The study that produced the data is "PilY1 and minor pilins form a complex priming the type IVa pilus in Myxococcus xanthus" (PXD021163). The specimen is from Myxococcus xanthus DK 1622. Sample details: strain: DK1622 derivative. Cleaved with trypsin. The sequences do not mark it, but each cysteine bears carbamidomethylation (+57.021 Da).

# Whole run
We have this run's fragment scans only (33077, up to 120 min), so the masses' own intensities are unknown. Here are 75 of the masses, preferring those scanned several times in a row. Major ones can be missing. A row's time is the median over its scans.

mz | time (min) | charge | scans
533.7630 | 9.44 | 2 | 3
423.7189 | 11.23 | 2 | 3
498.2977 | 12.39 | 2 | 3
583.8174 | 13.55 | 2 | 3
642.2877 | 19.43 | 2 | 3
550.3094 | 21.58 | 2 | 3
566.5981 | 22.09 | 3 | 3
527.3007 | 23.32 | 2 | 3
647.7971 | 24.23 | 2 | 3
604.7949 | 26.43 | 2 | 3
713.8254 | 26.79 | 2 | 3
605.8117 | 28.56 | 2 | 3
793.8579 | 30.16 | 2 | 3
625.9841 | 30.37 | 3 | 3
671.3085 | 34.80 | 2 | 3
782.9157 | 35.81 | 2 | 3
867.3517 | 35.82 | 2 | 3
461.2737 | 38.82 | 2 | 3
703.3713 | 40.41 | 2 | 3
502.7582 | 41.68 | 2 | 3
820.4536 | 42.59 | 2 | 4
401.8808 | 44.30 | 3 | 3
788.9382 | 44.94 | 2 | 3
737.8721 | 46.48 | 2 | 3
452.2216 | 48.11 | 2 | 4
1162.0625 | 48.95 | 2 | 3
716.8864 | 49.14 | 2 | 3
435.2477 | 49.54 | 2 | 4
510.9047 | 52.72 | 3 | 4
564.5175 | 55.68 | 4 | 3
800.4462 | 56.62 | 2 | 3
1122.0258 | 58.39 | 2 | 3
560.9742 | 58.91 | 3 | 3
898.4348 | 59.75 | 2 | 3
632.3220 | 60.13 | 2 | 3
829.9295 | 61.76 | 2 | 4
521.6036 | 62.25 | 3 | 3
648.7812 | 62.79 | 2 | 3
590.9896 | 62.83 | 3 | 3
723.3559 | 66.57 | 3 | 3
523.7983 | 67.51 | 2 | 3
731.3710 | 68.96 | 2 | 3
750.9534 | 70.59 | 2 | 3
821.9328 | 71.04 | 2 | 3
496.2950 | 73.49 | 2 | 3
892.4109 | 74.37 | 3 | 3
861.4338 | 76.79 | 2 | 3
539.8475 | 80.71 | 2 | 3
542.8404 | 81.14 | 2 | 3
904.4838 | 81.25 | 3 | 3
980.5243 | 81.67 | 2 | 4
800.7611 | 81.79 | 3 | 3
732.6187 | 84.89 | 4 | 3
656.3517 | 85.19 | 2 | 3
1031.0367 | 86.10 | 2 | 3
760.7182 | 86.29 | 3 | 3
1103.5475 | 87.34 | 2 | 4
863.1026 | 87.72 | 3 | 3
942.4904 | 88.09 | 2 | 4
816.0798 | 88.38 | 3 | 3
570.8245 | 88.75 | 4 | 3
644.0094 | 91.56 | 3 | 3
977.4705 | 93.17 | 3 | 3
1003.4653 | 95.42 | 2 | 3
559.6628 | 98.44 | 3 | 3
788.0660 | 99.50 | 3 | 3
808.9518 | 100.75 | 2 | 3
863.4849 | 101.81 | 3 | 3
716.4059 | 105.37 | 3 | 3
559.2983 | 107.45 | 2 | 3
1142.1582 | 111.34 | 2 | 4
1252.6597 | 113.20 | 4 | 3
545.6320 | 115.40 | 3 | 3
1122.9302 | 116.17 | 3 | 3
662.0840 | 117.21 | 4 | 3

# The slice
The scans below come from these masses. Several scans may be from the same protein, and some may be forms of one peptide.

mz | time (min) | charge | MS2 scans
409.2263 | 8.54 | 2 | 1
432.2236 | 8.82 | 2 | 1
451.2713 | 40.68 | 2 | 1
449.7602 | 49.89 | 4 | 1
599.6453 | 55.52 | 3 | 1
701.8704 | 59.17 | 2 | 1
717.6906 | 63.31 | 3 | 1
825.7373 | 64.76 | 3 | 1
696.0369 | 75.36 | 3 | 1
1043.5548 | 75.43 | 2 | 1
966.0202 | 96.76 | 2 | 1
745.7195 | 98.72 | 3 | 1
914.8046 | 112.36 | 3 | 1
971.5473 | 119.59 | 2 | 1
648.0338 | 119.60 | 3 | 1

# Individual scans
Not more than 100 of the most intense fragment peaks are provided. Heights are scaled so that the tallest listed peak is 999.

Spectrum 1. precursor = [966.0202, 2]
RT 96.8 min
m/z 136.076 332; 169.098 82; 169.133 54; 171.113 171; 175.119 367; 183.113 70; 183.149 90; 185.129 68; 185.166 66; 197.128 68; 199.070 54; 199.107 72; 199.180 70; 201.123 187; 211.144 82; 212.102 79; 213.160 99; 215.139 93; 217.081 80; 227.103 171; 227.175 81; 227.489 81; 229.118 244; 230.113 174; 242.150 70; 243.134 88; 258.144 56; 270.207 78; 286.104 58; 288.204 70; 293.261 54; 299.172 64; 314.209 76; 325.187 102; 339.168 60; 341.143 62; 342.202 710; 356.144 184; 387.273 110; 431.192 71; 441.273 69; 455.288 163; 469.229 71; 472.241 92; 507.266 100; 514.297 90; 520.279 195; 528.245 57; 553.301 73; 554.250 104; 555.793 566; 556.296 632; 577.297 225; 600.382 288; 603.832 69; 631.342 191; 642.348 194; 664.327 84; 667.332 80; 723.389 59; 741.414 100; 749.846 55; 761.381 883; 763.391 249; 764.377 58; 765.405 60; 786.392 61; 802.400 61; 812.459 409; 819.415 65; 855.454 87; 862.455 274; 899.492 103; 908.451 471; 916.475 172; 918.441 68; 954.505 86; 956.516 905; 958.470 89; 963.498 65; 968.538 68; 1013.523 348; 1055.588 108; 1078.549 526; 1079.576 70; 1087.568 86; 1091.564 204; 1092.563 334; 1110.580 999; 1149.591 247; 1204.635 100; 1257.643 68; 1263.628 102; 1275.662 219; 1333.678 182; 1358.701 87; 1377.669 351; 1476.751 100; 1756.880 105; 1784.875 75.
Assigned peaks:
* 520.279 = y4
* 577.297 = y5 +G
* 664.327 = y6 +S
* 761.381 = y7 +P
* 908.451 = y8 +F
* 1078.549 = y10 +GI
* 1149.591 = y11 +A
* 1263.628 = y12 +N
* 1377.669 = y13 +N
* 1476.751 = y14 +V
* 229.118 = b2 +LD
* 342.202 = b3 +I
* 455.288 = b4 +L
* 258.144 = y2-H2O
* 765.405 = b7-NH3
* 201.123 = a2
* 314.209 = a3
* 242.150 = AGI internal
* 339.168 = PSGP internal
* 431.192 = GPFE internal
* 441.273 = DILV internal
Top candidate: LDILVNNAGIFPSGPFEK
Assignment confidence: 0.99
Also possible: nothing close
Source protein: SocA oxidoreductase, short chain dehydrogenase/reductase family (socA, Q1D1W3)

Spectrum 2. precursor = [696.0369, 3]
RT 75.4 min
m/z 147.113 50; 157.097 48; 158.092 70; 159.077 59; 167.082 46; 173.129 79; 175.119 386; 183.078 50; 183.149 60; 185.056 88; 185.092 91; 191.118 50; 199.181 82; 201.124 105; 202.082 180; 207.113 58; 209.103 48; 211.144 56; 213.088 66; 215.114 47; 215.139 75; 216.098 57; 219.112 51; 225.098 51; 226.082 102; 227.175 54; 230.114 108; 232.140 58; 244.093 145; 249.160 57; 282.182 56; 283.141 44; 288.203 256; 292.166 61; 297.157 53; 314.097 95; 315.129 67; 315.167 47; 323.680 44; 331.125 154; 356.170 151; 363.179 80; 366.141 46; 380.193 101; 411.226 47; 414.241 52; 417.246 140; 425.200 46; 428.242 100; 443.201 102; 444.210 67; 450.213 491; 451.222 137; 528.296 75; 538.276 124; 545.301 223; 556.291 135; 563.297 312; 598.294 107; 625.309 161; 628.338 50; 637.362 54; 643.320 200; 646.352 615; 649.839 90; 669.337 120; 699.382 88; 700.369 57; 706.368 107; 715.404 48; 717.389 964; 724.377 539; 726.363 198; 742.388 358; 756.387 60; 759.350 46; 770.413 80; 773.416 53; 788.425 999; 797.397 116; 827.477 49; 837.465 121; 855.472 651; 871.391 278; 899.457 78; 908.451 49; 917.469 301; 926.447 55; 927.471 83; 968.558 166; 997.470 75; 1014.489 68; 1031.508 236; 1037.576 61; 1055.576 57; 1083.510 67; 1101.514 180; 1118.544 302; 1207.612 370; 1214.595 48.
Assigned peaks:
* 175.119 = y1 +R
* 288.203 = y2 +L
* 417.246 = y3 +E
* 545.301 = y4 +Q
* 646.352 = y5 +T
* 323.680 = y5^2
* 717.389 = y6 +A
* 788.425 = y7 +A
* 917.469 = y8 +E
* 1031.508 = y9 +N
* 1118.544 = y10 +S
* 219.112 = b2 +AF
* 356.170 = b3 +H
* 443.201 = b4 +S
* 556.291 = b5 +L
* 643.320 = b6 +S
* 742.388 = b7 +V
* 855.472 = b8 +L
* 428.242 = b8^2
* 968.558 = b9 +L
* 1055.576 = b10 +S
* 528.296 = b10^2
* 649.839 = b12^2 +NE
* 158.092 = y1-NH3
* 628.338 = y5-H2O
* 315.167 = y5-NH3^2
* 699.382 = y6-H2O
* 700.369 = y6-NH3
* 770.413 = y7-H2O
* 899.457 = y8-H2O
* 1014.489 = y9-NH3
* 1101.514 = y10-NH3
* 1214.595 = y11-NH3
* 538.276 = b5-H2O
* 625.309 = b6-H2O
* 724.377 = b7-H2O
* 837.465 = b8-H2O
* 1037.576 = b10-H2O
* 191.118 = a2
* 827.477 = a8
* 173.129 = SL-CO internal
* 199.181 = LL-CO internal
* 201.124 = SL internal
* 202.082 = SN internal
* 216.098 = NE-CO internal
* 225.098 = HS internal
* 226.082 = NE-H2O internal
* 227.175 = LL internal
* 230.114 = TQ internal
* 244.093 = NE internal
* 315.129 = NEA internal
* 331.125 = SNE internal
* 444.210 = LSNE internal
Top candidate: AFHSLSVLLSNEAATQELR
Assignment confidence: 0.99
Also possible: nothing close
Source protein: Conserved domain protein (MXAN_2850, Q1D8G2)
Probable second peptide in the scan: LEHAFASDPSSAAYKPLAEAYLSMGR, 4+, precursor 696.34. Ions: y2 232.140, y3 363.179, b3 380.193, y4 450.213, y5 563.297, b5 598.294, b6 669.337, y6 726.363, y7 797.397, b8 871.391, y9 997.470, y11 1207.612

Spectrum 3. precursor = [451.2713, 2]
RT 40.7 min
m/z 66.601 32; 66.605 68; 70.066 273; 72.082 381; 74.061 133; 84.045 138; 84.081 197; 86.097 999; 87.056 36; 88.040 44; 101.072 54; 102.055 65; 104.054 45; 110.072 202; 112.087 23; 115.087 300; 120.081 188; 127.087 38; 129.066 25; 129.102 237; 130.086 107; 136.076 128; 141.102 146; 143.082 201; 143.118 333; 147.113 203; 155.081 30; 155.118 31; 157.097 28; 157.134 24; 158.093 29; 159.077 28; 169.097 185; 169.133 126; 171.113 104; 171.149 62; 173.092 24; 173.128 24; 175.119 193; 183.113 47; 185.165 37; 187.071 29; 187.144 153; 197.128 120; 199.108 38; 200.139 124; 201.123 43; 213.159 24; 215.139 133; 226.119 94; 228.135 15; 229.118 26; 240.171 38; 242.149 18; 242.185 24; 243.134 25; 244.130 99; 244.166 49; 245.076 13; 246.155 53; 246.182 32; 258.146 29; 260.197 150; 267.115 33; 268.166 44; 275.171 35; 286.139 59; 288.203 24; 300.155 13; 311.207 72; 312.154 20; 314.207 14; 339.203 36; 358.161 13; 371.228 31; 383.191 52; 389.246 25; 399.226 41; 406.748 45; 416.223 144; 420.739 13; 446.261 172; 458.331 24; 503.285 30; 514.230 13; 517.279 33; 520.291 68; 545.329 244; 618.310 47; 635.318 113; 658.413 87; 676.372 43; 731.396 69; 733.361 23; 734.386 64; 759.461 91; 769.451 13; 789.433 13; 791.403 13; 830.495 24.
Assigned peaks:
* 147.113 = y1 +K
* 260.197 = y2 +L
* 446.261 = y4 +GE
* 545.329 = y5 +V
* 658.413 = y6 +L
* 759.461 = y7 +T
* 830.495 = y8 +A
* 143.082 = b2 +AA
* 244.130 = b3 +T
* 129.102 = y1-H2O
* 130.086 = y1-NH3
* 242.185 = y2-H2O
* 371.228 = y3-H2O
* 406.748 = y8-H2O^2
* 226.119 = b3-H2O
* 339.203 = b4-H2O
* 115.087 = a2
* 286.139 = VGE internal
* 300.155 = GEL internal
* 314.207 = TLV internal
* 399.226 = LVGE internal
* 72.082 = imm V
* 74.061 = imm T
* 84.045 = imm E-H2O
* 84.081 = imm K-NH3
* 86.097 = imm L/I
* 102.055 = imm E
Top candidate: AATLVGELK
Assignment confidence: 0.99
Also possible: nothing close
Source protein: SocA oxidoreductase, short chain dehydrogenase/reductase family (socA, Q1D1W3)

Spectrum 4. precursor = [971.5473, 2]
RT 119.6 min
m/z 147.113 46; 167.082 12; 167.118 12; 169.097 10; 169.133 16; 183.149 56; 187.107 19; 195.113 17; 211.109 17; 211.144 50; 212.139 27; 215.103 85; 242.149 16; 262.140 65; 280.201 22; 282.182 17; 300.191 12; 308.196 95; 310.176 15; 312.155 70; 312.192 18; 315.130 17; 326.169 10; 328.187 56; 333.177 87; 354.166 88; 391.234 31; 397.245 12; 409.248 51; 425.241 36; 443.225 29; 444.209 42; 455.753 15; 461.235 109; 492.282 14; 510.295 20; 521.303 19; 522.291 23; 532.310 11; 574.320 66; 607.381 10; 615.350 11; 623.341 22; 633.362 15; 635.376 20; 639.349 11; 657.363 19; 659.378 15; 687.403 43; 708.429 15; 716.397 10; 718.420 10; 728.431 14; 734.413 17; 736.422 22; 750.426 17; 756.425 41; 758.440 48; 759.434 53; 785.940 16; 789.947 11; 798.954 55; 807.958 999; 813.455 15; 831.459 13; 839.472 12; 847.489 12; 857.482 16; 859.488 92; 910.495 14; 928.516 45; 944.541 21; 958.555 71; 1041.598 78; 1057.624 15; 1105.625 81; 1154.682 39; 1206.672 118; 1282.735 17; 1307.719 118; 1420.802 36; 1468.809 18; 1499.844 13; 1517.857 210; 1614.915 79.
Assigned peaks:
* 147.113 = y1 +K
* 262.140 = y2 +D
* 333.177 = y3 +A
* 461.235 = y4 +Q
* 574.320 = y5 +I
* 687.403 = y6 +L
* 758.440 = y7 +A
* 859.488 = y8 +T
* 958.555 = y9 +V
* 1105.625 = y10 +F
* 1206.672 = y11 +T
* 1307.719 = y12 +T
* 1420.802 = y13 +L
* 1517.857 = y14 +P
* 759.434 = y14^2
* 1614.915 = y15 +P
* 807.958 = y15^2
* 215.103 = b2 +VD
* 328.187 = b3 +L
* 425.241 = b4 +P
* 522.291 = b5 +P
* 635.376 = b6 +L
* 736.422 = b7 +T
* 443.225 = y4-H2O
* 444.209 = y4-NH3
* 1499.844 = y14-H2O
* 750.426 = y14-H2O^2
* 798.954 = y15-H2O^2
* 310.176 = b3-H2O
* 718.420 = b7-H2O
* 187.107 = a2
* 300.191 = a3
* 397.245 = a4
* 607.381 = a6
* 708.429 = a7
* 167.118 = PP-CO internal
* 183.149 = LP-CO internal
* 195.113 = PP internal
* 211.144 = LP internal
* 242.149 = IQ internal
* 308.196 = LPP internal
* 312.192 = PLT internal
* 315.130 = QAD internal
* 326.169 = DLP internal
* 510.295 = PPLTT internal
* 657.363 = PPLTTF internal
* 659.378 = PLTTFV internal
Top candidate: VDLPPLTTFVTALIQADK
Assignment confidence: 0.99
Also possible: nothing close
Source protein: Type II secretion system protein F domain protein (MXAN_4650, Q1D3F7)

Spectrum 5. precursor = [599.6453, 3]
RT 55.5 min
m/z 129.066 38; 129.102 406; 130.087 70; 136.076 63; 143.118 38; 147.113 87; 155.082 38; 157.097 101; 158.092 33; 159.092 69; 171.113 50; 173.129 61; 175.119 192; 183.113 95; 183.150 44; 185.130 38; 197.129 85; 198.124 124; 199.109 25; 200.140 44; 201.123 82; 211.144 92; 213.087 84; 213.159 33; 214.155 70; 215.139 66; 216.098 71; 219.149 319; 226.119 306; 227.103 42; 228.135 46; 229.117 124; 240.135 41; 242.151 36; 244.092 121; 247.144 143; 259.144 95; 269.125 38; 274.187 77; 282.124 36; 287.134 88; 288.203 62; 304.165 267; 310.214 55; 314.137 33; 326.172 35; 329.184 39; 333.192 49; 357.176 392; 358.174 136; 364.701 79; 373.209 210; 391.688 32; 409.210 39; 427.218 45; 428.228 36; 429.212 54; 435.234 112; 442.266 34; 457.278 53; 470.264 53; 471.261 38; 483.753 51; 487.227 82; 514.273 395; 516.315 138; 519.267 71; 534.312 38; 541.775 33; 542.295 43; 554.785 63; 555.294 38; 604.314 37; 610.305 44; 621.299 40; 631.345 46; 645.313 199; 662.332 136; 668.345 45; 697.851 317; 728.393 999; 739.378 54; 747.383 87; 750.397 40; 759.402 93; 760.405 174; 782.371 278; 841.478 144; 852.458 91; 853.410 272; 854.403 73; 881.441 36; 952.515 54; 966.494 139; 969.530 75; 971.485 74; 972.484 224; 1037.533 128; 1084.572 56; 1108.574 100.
Assigned peaks:
* 175.119 = y1 +R
* 514.273 = y5
* 645.313 = y6 +M
* 782.371 = y7 +H
* 391.688 = y7^2
* 853.410 = y8 +A
* 966.494 = y9 +L
* 483.753 = y9^2
* 1037.533 = y10 +A
* 519.267 = y10^2
* 1108.574 = y11 +A
* 554.785 = y11^2
* 662.332 = y13^2 +SQ
* 697.851 = y14^2 +A
* 747.383 = y15^2 +V
* 157.097 = b2 +GV
* 304.165 = b3 +F
* 760.405 = b8
* 158.092 = y1-NH3
* 610.305 = y12-NH3^2
* 129.102 = a2
* 269.125 = ASQ-H2O internal
* 287.134 = ASQ internal
* 358.174 = ASQA internal
Top candidate: GVFVASQAALAHMPQGGR
Assignment confidence: 0.99
Also possible: nothing close
Source protein: SocA oxidoreductase, short chain dehydrogenase/reductase family (socA, Q1D1W3)
Probable second peptide in the scan: LDQLPDEVLR, 2+, precursor 599.33. Ions: b2 229.117, y2 288.203, b3 357.176, b4 470.264, y4 516.315, y5 631.345, y6 728.393, y7 841.478, y8 969.530

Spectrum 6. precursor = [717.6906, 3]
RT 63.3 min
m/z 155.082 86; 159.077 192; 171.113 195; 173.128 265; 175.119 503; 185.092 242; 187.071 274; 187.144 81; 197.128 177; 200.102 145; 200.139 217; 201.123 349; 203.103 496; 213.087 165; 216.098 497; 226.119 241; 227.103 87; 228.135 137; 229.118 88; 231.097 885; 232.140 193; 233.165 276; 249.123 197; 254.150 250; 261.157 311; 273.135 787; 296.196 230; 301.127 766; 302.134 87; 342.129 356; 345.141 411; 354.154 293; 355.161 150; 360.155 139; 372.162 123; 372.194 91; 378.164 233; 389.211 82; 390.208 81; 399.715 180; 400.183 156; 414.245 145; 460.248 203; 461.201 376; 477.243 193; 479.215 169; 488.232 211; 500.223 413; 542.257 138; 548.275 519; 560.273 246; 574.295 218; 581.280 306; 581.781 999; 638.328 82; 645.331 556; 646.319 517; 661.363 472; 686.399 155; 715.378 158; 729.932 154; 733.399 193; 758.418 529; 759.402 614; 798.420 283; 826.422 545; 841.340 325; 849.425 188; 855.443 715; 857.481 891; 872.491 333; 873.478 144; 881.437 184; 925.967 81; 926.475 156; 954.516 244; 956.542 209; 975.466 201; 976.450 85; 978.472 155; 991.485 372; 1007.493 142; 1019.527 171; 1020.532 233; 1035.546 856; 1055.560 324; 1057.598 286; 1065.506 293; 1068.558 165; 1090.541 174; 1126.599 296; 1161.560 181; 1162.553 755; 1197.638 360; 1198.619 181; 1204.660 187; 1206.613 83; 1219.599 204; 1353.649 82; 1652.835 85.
Assigned peaks:
* 175.119 = y1 +R
* 232.140 = y2 +G
* 390.208 = y4 +AS
* 477.243 = y5 +S
* 548.275 = y6 +A
* 661.363 = y7 +L
* 798.420 = y8 +H
* 399.715 = y8^2
* 855.443 = y9 +G
* 954.516 = y10 +V
* 1055.560 = y11 +T
* 1126.599 = y12 +A
* 1197.638 = y13 +A
* 826.422 = y17^2
* 925.967 = y19^2 +AQ
* 1007.493 = y20^2 +Y
* 301.127 = b2 +HY
* 372.162 = b3 +A
* 500.223 = b4 +Q
* 841.340 = b7 +PED
* 1353.649 = b13
* 881.437 = b17^2
* 372.194 = y4-H2O
* 354.154 = b3-H2O
* 273.135 = a2
* 216.098 = ASG internal
* 342.129 = PED internal
* 355.161 = QPE internal
* 926.475 = y19^2 M+1
Top candidate: HYAQPEDIAATVGHLASASGR
Assignment confidence: 0.99
Also possible: nothing close
Source protein: SocA oxidoreductase, short chain dehydrogenase/reductase family (socA, Q1D1W3)
Probable second peptide in the scan: DANVYLIGEEVGR, 2+, precursor 717.86. Ions: b2 187.071, b4 400.183, y4 460.248, y6 646.319, y7 759.402, y9 1035.546

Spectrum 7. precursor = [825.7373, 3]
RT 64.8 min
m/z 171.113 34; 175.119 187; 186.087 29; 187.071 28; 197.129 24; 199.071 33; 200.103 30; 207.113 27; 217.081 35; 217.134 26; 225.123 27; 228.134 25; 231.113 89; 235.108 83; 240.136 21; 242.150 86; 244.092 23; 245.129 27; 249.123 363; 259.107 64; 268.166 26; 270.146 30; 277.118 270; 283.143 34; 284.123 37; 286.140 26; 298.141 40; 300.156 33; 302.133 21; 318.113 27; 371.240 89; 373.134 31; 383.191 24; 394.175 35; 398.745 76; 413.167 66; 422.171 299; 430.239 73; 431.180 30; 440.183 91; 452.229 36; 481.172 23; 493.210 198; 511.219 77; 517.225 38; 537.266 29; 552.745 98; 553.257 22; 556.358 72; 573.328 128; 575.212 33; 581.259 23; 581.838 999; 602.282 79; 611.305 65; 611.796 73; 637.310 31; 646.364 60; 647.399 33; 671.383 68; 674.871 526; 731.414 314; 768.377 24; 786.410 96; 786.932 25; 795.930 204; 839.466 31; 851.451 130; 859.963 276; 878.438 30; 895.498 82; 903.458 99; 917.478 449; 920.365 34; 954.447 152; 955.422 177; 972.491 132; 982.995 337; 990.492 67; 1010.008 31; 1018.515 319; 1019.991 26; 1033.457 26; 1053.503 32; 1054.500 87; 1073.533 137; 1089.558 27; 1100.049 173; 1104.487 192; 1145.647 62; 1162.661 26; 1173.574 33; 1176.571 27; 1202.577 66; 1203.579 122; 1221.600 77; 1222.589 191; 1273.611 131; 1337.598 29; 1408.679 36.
Assigned peaks:
* 175.119 = y1 +R
* 430.239 = y4 +PGT
* 398.745 = y7^2 +PLR
* 1162.661 = y11
* 581.838 = y11^2
* 646.364 = y12^2 +E
* 674.871 = y13^2 +G
* 731.414 = y14^2 +I
* 795.930 = y15^2 +E
* 859.963 = y16^2 +Q
* 917.478 = y17^2 +D
* 982.995 = y18^2 +M
* 1018.515 = y19^2 +A
* 1100.049 = y20^2 +Y
* 1173.574 = y21^2 +F
* 277.118 = b2 +EF
* 440.183 = b3 +Y
* 511.219 = b4 +A
* 207.113 = y4-NH3^2
* 1145.647 = y11-NH3
* 573.328 = y11-NH3^2
* 786.932 = y15-H2O^2
* 851.451 = y16-NH3^2
* 1010.008 = y19-NH3^2
* 259.107 = b2-H2O
* 422.171 = b3-H2O
* 493.210 = b4-H2O
* 249.123 = a2
* 171.113 = IG internal
* 187.071 = GE internal
* 235.108 = YA internal
* 244.092 = DQ internal
* 270.146 = PTA internal
* 284.123 = GEP internal
* 300.156 = EIG internal
* 318.113 = AMD internal
* 373.134 = DQE internal
* 481.172 = YAMD internal
Top candidate: EFYAMDQEIGEPPTAPLRPGTR
Assignment confidence: 0.99
Also possible: nothing close
Source protein: Twin-arginine translocation protein TatB (MXAN_5905, Q1CZY1)

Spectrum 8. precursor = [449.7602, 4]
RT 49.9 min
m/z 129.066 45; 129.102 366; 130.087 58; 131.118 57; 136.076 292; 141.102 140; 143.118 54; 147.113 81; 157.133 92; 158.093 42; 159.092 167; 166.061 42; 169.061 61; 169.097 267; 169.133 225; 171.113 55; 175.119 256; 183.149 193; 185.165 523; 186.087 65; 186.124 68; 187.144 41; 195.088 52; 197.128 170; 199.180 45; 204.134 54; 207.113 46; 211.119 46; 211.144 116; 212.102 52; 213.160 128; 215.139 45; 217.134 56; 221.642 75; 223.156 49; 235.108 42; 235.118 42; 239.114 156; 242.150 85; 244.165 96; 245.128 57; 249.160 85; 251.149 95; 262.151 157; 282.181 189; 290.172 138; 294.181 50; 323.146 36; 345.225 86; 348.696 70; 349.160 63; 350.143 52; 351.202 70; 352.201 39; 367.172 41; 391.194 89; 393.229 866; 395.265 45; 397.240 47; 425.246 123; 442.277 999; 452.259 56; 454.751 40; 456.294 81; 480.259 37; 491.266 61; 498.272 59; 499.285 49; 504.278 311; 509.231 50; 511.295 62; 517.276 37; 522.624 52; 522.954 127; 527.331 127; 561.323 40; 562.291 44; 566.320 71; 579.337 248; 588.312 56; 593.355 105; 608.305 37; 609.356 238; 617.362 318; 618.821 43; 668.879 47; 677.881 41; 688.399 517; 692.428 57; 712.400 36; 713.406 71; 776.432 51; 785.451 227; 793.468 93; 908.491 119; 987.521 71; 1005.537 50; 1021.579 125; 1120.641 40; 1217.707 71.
Assigned peaks:
* 175.119 = y1 +R
* 345.225 = y3 +GL
* 442.277 = y4 +P
* 221.642 = y4^2
* 579.337 = y5 +H
* 290.172 = y5^2
* 692.428 = y6 +L
* 793.468 = y7 +T
* 397.240 = y7^2
* 908.491 = y8 +D
* 454.751 = y8^2
* 1021.579 = y9 +L
* 511.295 = y9^2
* 1120.641 = y10 +V
* 566.320 = y15^3
* 213.160 = b2 +VL
* 609.356 = b11^2
* 677.881 = b12^2 +H
* 452.259 = b12^3
* 158.093 = y1-NH3
* 776.432 = y7-NH3
* 425.246 = b4-NH3
* 561.323 = b5-H2O
* 562.291 = b5-NH3
* 668.879 = b12-H2O^2
* 185.165 = a2
* 349.160 = QTH-H2O internal
* 352.201 = TLH internal
* 367.172 = QTH internal
* 480.259 = LQTH internal
Top candidate: VLQTHPVLDTLHPGLR
Assignment confidence: 0.99
Also possible: nothing close
Source protein: Conserved domain protein (MXAN_2850, Q1D8G2)

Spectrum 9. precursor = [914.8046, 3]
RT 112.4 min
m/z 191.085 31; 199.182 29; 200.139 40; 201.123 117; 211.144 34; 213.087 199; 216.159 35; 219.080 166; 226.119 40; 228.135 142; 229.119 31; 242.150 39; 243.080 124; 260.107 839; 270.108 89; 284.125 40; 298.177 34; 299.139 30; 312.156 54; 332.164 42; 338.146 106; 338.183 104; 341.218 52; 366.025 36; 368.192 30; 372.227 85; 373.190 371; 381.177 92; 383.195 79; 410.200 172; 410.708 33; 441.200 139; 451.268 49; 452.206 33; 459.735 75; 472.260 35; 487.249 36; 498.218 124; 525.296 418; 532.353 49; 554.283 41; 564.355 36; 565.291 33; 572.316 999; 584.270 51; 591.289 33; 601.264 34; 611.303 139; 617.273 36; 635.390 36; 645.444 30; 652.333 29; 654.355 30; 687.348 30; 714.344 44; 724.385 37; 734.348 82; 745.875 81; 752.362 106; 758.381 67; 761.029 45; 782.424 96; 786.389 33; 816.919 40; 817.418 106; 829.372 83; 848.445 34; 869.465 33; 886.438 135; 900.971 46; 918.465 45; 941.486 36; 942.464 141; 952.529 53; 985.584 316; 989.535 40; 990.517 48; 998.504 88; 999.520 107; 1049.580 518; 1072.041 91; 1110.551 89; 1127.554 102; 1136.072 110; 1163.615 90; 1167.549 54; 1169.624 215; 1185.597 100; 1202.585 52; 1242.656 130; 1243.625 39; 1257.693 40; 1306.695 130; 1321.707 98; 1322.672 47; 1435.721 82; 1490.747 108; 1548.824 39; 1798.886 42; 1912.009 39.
Assigned peaks:
* 572.316 = y5
* 687.348 = y6 +D
* 758.381 = y7 +A
* 886.438 = y8 +Q
* 999.520 = y9 +L
* 1169.624 = y11 +GL
* 1306.695 = y12 +H
* 1435.721 = y13 +E
* 1548.824 = y14 +L
* 848.445 = y15^2 +F
* 941.486 = y16^2 +W
* 998.504 = y17^2 +N
* 1072.041 = y18^2 +F
* 1136.072 = y19^2 +Q
* 1185.597 = y20^2 +V
* 260.107 = b2 +MQ
* 373.190 = b3 +L
* 472.260 = b4 +V
* 1127.554 = y19-NH3^2
* 243.080 = b2-NH3
* 284.125 = ADP internal
* 341.218 = QLV internal
Top candidate: MQLVQFNWFLEHGLLQADPQTAR
Assignment confidence: 0.90
Also possible: nothing close
Source protein: Conserved domain protein (MXAN_2850, Q1D8G2)

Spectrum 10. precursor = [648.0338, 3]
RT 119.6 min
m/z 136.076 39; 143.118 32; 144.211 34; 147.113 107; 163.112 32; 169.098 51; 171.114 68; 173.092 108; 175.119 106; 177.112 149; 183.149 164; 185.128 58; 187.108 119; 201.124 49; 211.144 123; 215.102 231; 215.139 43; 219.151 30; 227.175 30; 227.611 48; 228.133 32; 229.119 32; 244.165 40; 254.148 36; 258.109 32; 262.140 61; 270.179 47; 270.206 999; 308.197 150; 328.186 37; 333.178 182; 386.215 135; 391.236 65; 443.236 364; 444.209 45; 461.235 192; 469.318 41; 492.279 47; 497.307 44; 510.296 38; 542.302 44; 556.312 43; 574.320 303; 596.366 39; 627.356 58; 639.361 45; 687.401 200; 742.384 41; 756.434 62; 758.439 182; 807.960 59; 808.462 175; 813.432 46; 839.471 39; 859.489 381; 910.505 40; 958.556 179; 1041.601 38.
The same neutral mass as scan 4, in a different charge state and at about the same time. The peaks in common include that scan's y3, y4, y5, y6, y7, y8, y9 and y15^2.
Assigned peaks:
* 147.113 = y1 +K
* 262.140 = y2 +D
* 333.178 = y3 +A
* 461.235 = y4 +Q
* 574.320 = y5 +I
* 687.401 = y6 +L
* 758.439 = y7 +A
* 859.489 = y8 +T
* 958.556 = y9 +V
* 807.960 = y15^2
* 215.102 = b2 +VD
* 328.186 = b3 +L
* 444.209 = y4-NH3
* 556.312 = y5-H2O
* 187.108 = a2
* 308.197 = LPP internal
Top candidate: VDLPPLTTFVTALIQADK
Assignment confidence: 0.99
Also possible: nothing close
Source protein: Type II secretion system protein F domain protein (MXAN_4650, Q1D3F7)

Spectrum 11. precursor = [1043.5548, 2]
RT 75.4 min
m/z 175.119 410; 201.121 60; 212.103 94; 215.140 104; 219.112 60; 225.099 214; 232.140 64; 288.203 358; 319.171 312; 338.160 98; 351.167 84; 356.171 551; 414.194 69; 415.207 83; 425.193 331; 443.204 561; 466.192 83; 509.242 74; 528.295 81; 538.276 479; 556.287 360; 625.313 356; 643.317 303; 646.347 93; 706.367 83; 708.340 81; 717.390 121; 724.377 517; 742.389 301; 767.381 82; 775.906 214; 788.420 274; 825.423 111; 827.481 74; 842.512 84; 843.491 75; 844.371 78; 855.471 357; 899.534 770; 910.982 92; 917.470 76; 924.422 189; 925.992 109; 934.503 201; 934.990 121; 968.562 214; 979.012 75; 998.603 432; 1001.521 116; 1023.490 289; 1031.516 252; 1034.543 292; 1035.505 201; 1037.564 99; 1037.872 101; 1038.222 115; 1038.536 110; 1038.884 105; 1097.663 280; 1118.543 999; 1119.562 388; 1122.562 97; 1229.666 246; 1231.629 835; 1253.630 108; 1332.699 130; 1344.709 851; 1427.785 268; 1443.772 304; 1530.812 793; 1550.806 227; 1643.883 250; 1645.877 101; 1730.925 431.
Same neutral mass as scan 2, in a different charge state and at about the same time. Shared peaks include scan 2's y1, y2, y5, y6, y7, y8, y9 and y10.
Assigned peaks:
* 175.119 = y1 +R
* 288.203 = y2 +L
* 646.347 = y5 +TQE
* 717.390 = y6 +A
* 788.420 = y7 +A
* 917.470 = y8 +E
* 1031.516 = y9 +N
* 1118.543 = y10 +S
* 1231.629 = y11 +L
* 1344.709 = y12 +L
* 1443.772 = y13 +V
* 1530.812 = y14 +S
* 1643.883 = y15 +L
* 1730.925 = y16 +S
* 934.503 = y17^2 +H
* 219.112 = b2 +AF
* 356.171 = b3 +H
* 443.204 = b4 +S
* 556.287 = b5 +L
* 643.317 = b6 +S
* 742.389 = b7 +V
* 855.471 = b8 +L
* 968.562 = b9 +L
* 528.295 = b10^2 +S
* 925.992 = y17-NH3^2
* 338.160 = b3-H2O
* 425.193 = b4-H2O
* 538.276 = b5-H2O
* 625.313 = b6-H2O
* 724.377 = b7-H2O
* 1037.564 = b10-H2O
* 415.207 = a4
* 827.481 = a8
* 1034.543 = precursor-H2O^2
* 201.121 = SL internal
* 225.099 = HS internal
Top candidate: AFHSLSVLLSNEAATQELR
Assignment confidence: 0.99
Also possible: nothing close
Source protein: Conserved domain protein (MXAN_2850, Q1D8G2)

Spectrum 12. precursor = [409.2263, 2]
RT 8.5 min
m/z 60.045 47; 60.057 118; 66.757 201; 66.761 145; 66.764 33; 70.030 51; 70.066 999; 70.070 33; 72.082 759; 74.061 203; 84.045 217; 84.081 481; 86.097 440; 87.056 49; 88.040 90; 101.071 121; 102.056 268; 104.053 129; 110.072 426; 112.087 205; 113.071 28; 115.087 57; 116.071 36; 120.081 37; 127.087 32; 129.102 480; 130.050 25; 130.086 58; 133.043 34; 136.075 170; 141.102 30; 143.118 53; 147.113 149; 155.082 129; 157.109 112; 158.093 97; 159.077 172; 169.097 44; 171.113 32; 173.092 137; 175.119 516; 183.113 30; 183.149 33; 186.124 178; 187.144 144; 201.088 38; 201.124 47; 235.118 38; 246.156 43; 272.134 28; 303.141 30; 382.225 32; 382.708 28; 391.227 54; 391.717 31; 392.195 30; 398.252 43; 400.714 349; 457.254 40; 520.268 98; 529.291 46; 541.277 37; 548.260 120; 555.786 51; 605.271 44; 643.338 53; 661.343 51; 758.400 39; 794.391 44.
Assigned peaks:
* 175.119 = y1 +R
* 548.260 = y5
* 661.343 = y6 +L
* 398.252 = b4
* 529.291 = b5 +M
* 643.338 = b6 +N
* 157.109 = y1-H2O
* 158.093 = y1-NH3
* 272.134 = y2-NH3
* 400.714 = precursor-NH3^2
* 86.097 = imm L/I
* 87.056 = imm N
* 104.053 = imm M
* 112.087 = imm R-NH3
Top candidate: RLGAMNR
Assignment confidence: 0.98
Also possible: nothing close
Source protein: Type II secretion system protein F domain protein (MXAN_4650, Q1D3F7)

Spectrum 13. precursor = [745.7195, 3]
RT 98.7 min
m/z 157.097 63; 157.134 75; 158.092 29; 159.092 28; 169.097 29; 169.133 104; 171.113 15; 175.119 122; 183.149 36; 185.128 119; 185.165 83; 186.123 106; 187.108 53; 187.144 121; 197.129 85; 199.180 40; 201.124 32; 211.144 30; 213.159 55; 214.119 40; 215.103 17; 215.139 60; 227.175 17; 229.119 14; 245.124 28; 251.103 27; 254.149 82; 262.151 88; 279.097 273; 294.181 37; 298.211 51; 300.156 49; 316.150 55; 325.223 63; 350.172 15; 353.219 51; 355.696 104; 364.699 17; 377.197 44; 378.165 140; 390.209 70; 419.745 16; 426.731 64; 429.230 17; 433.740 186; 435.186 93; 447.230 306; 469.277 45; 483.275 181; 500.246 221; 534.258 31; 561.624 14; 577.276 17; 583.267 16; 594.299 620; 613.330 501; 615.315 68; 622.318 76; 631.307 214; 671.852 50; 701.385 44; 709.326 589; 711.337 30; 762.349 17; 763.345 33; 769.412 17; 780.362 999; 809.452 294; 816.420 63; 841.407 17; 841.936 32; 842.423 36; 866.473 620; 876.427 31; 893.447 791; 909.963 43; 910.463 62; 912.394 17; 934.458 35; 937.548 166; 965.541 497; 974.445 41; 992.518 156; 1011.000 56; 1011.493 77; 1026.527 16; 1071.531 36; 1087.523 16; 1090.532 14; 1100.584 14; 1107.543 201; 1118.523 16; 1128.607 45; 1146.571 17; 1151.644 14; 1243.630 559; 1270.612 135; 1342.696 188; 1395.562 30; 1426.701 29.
Assigned peaks:
* 175.119 = y1 +R
* 262.151 = y2 +S
* 390.209 = y3 +Q
* 447.230 = y4 +G
* 594.299 = y5 +F
* 709.326 = y6 +D
* 780.362 = y7 +A
* 893.447 = y8 +I
* 992.518 = y9 +V
* 1107.543 = y10 +D
* 1270.612 = y11 +Y
* 1426.701 = y13 +GV
* 500.246 = b4
* 613.330 = b5 +I
* 355.696 = b6^2 +P
* 809.452 = b7 +V
* 866.473 = b8 +G
* 433.740 = b8^2
* 965.541 = b9 +V
* 483.275 = b9^2
* 1128.607 = b10 +Y
* 1243.630 = b11 +D
* 622.318 = b11^2
* 1342.696 = b12 +V
* 671.852 = b12^2
* 158.092 = y1-NH3
* 245.124 = y2-NH3
* 577.276 = y5-NH3
* 762.349 = y7-H2O
* 876.427 = y8-NH3
* 937.548 = a9
* 157.097 = VG internal
* 157.134 = IA-CO internal
* 169.133 = PV-CO internal
* 183.149 = IP-CO internal
* 185.128 = IA internal
* 185.165 = VI-CO internal
* 187.108 = DV-CO internal
* 197.129 = PV internal
* 201.124 = DI-CO internal
* 211.144 = IP internal
* 213.159 = VI internal
* 215.103 = DV internal
* 229.119 = DI internal
* 251.103 = YD-CO internal
* 254.149 = PVG internal
* 279.097 = YD internal
* 300.156 = IAD internal
* 353.219 = PVGV internal
* 378.165 = VYD internal
* 435.186 = GVYD internal
* 631.307 = PVGVYD internal
Top candidate: VREDIPVGVYDVIADFGQSR
Assignment confidence: 0.99
Also possible: nothing close
Source protein: Conserved domain protein (MXAN_2850, Q1D8G2)

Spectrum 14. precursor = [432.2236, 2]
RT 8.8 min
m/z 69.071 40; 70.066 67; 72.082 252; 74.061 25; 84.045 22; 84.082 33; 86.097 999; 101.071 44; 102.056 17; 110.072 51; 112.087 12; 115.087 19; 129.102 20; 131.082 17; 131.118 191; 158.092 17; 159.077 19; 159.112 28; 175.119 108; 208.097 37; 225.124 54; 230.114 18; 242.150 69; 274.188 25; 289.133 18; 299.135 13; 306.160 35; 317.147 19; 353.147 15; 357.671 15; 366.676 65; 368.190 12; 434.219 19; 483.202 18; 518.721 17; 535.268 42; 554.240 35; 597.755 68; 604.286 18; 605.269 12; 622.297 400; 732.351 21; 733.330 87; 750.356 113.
Assigned peaks:
* 175.119 = y1 +R
* 306.160 = y2 +M
* 434.219 = y3 +Q
* 535.268 = y4 +T
* 622.297 = y5 +S
* 750.356 = y6 +Q
* 242.150 = b2 +IQ
* 158.092 = y1-NH3
* 289.133 = y2-NH3
* 604.286 = y5-H2O
* 605.269 = y5-NH3
* 732.351 = y6-H2O
* 733.330 = y6-NH3
* 366.676 = y6-H2O^2
* 225.124 = b2-NH3
* 230.114 = TQ internal
* 299.135 = QST-H2O internal
* 317.147 = QST internal
* 74.061 = imm T
* 84.045 = imm Q-NH3
* 86.097 = imm L/I
* 101.071 = imm Q
* 112.087 = imm R-NH3
Top candidate: IQSTQMR
Assignment confidence: 0.99
Also possible: nothing close
Source protein: Type II secretion system protein F domain protein (MXAN_4650, Q1D3F7)

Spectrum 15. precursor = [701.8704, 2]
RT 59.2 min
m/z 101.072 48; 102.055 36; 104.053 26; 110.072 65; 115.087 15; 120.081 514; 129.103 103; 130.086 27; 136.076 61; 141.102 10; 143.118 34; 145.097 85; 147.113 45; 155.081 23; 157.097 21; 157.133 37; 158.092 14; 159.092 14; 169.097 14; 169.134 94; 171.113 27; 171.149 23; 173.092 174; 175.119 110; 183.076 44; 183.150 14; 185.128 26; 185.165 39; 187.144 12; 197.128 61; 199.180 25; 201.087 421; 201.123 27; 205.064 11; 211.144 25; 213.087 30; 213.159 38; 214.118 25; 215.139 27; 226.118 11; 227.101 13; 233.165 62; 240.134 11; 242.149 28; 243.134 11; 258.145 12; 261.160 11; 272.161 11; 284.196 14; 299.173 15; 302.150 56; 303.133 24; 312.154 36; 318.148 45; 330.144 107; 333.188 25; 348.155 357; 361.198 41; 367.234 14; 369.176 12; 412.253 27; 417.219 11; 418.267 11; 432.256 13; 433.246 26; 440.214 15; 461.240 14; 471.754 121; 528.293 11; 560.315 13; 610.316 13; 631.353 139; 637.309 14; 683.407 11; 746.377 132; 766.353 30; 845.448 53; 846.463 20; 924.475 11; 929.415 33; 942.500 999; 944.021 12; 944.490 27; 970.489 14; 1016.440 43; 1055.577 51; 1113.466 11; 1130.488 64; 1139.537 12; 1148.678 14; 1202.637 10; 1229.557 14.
Assigned peaks:
* 175.119 = y1 +R
* 333.188 = y3 +SA
* 432.256 = y4 +V
* 560.315 = y5 +Q
* 631.353 = y6 +A
* 746.377 = y7 +D
* 845.448 = y8 +V
* 942.500 = y9 +P
* 471.754 = y9^2
* 1055.577 = y10 +L
* 528.293 = y10^2
* 201.087 = b2 +EA
* 348.155 = b3 +F
* 461.240 = b4 +L
* 158.092 = y1-NH3
* 183.076 = b2-H2O
* 330.144 = b3-H2O
* 102.055 = a1
* 173.092 = a2
* 433.246 = a4
* 169.134 = PV-CO internal
* 183.150 = LP-CO internal
* 197.128 = PV internal
* 211.144 = LP internal
* 233.165 = FL-CO internal
* 240.134 = VSA-H2O internal
* 258.145 = VSA internal
* 261.160 = FL internal
* 299.173 = AQV internal
* 312.154 = PVD internal
* 610.316 = PVDAQV internal
* 101.072 = imm Q
* 120.081 = imm F
Top candidate: EAFLPVDAQVSAR
Assignment confidence: 0.99
Also possible: nothing close
Source protein: Conserved domain protein (MXAN_2850, Q1D8G2)

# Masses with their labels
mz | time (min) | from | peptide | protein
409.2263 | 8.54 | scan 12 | RLGAMNR | Type II secretion system protein F domain protein (Q1D3F7)
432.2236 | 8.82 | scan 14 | IQSTQMR | Type II secretion system protein F domain protein (Q1D3F7)
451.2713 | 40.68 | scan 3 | AATLVGELK | socA
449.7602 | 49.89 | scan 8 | VLQTHPVLDTLHPGLR | Conserved domain protein (Q1D8G2)
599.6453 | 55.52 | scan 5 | GVFVASQAALAHMPQGGR | socA
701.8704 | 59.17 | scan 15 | EAFLPVDAQVSAR | Conserved domain protein (Q1D8G2)
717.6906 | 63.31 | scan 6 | HYAQPEDIAATVGHLASASGR | socA
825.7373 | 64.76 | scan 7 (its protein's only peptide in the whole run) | EFYAMDQEIGEPPTAPLRPGTR | Twin-arginine translocation protein TatB (Q1CZY1) (rests on one peptide)
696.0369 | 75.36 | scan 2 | AFHSLSVLLSNEAATQELR | Conserved domain protein (Q1D8G2)
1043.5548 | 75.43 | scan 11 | AFHSLSVLLSNEAATQELR | Conserved domain protein (Q1D8G2)
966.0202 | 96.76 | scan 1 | LDILVNNAGIFPSGPFEK | socA
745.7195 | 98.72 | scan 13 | VREDIPVGVYDVIADFGQSR | Conserved domain protein (Q1D8G2)
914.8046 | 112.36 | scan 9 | MQLVQFNWFLEHGLLQADPQTAR | Conserved domain protein (Q1D8G2)
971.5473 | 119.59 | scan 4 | VDLPPLTTFVTALIQADK | Type II secretion system protein F domain protein (Q1D3F7)
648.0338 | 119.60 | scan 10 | VDLPPLTTFVTALIQADK | Type II secretion system protein F domain protein (Q1D3F7)

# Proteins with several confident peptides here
- Scans 1, 3, 5 and 6: 4 peptides of SocA oxidoreductase, short chain dehydrogenase/reductase family (socA, Q1D1W3). These scans cover residues 46-54, 87-104, 120-137 and 213-233 of its 248 residues.
- Scans 2, 8, 9, 11, 13 and 15: 5 peptides of Conserved domain protein (MXAN_2850, Q1D8G2). These scans cover residues 146-158, 205-220, 319-337, 358-377 and 524-546 of its 617 residues.
- Scans 4, 10, 12 and 14: 3 peptides of Type II secretion system protein F domain protein (MXAN_4650, Q1D3F7). These scans cover residues 58-64, 213-230 and 241-247 of its 296 residues.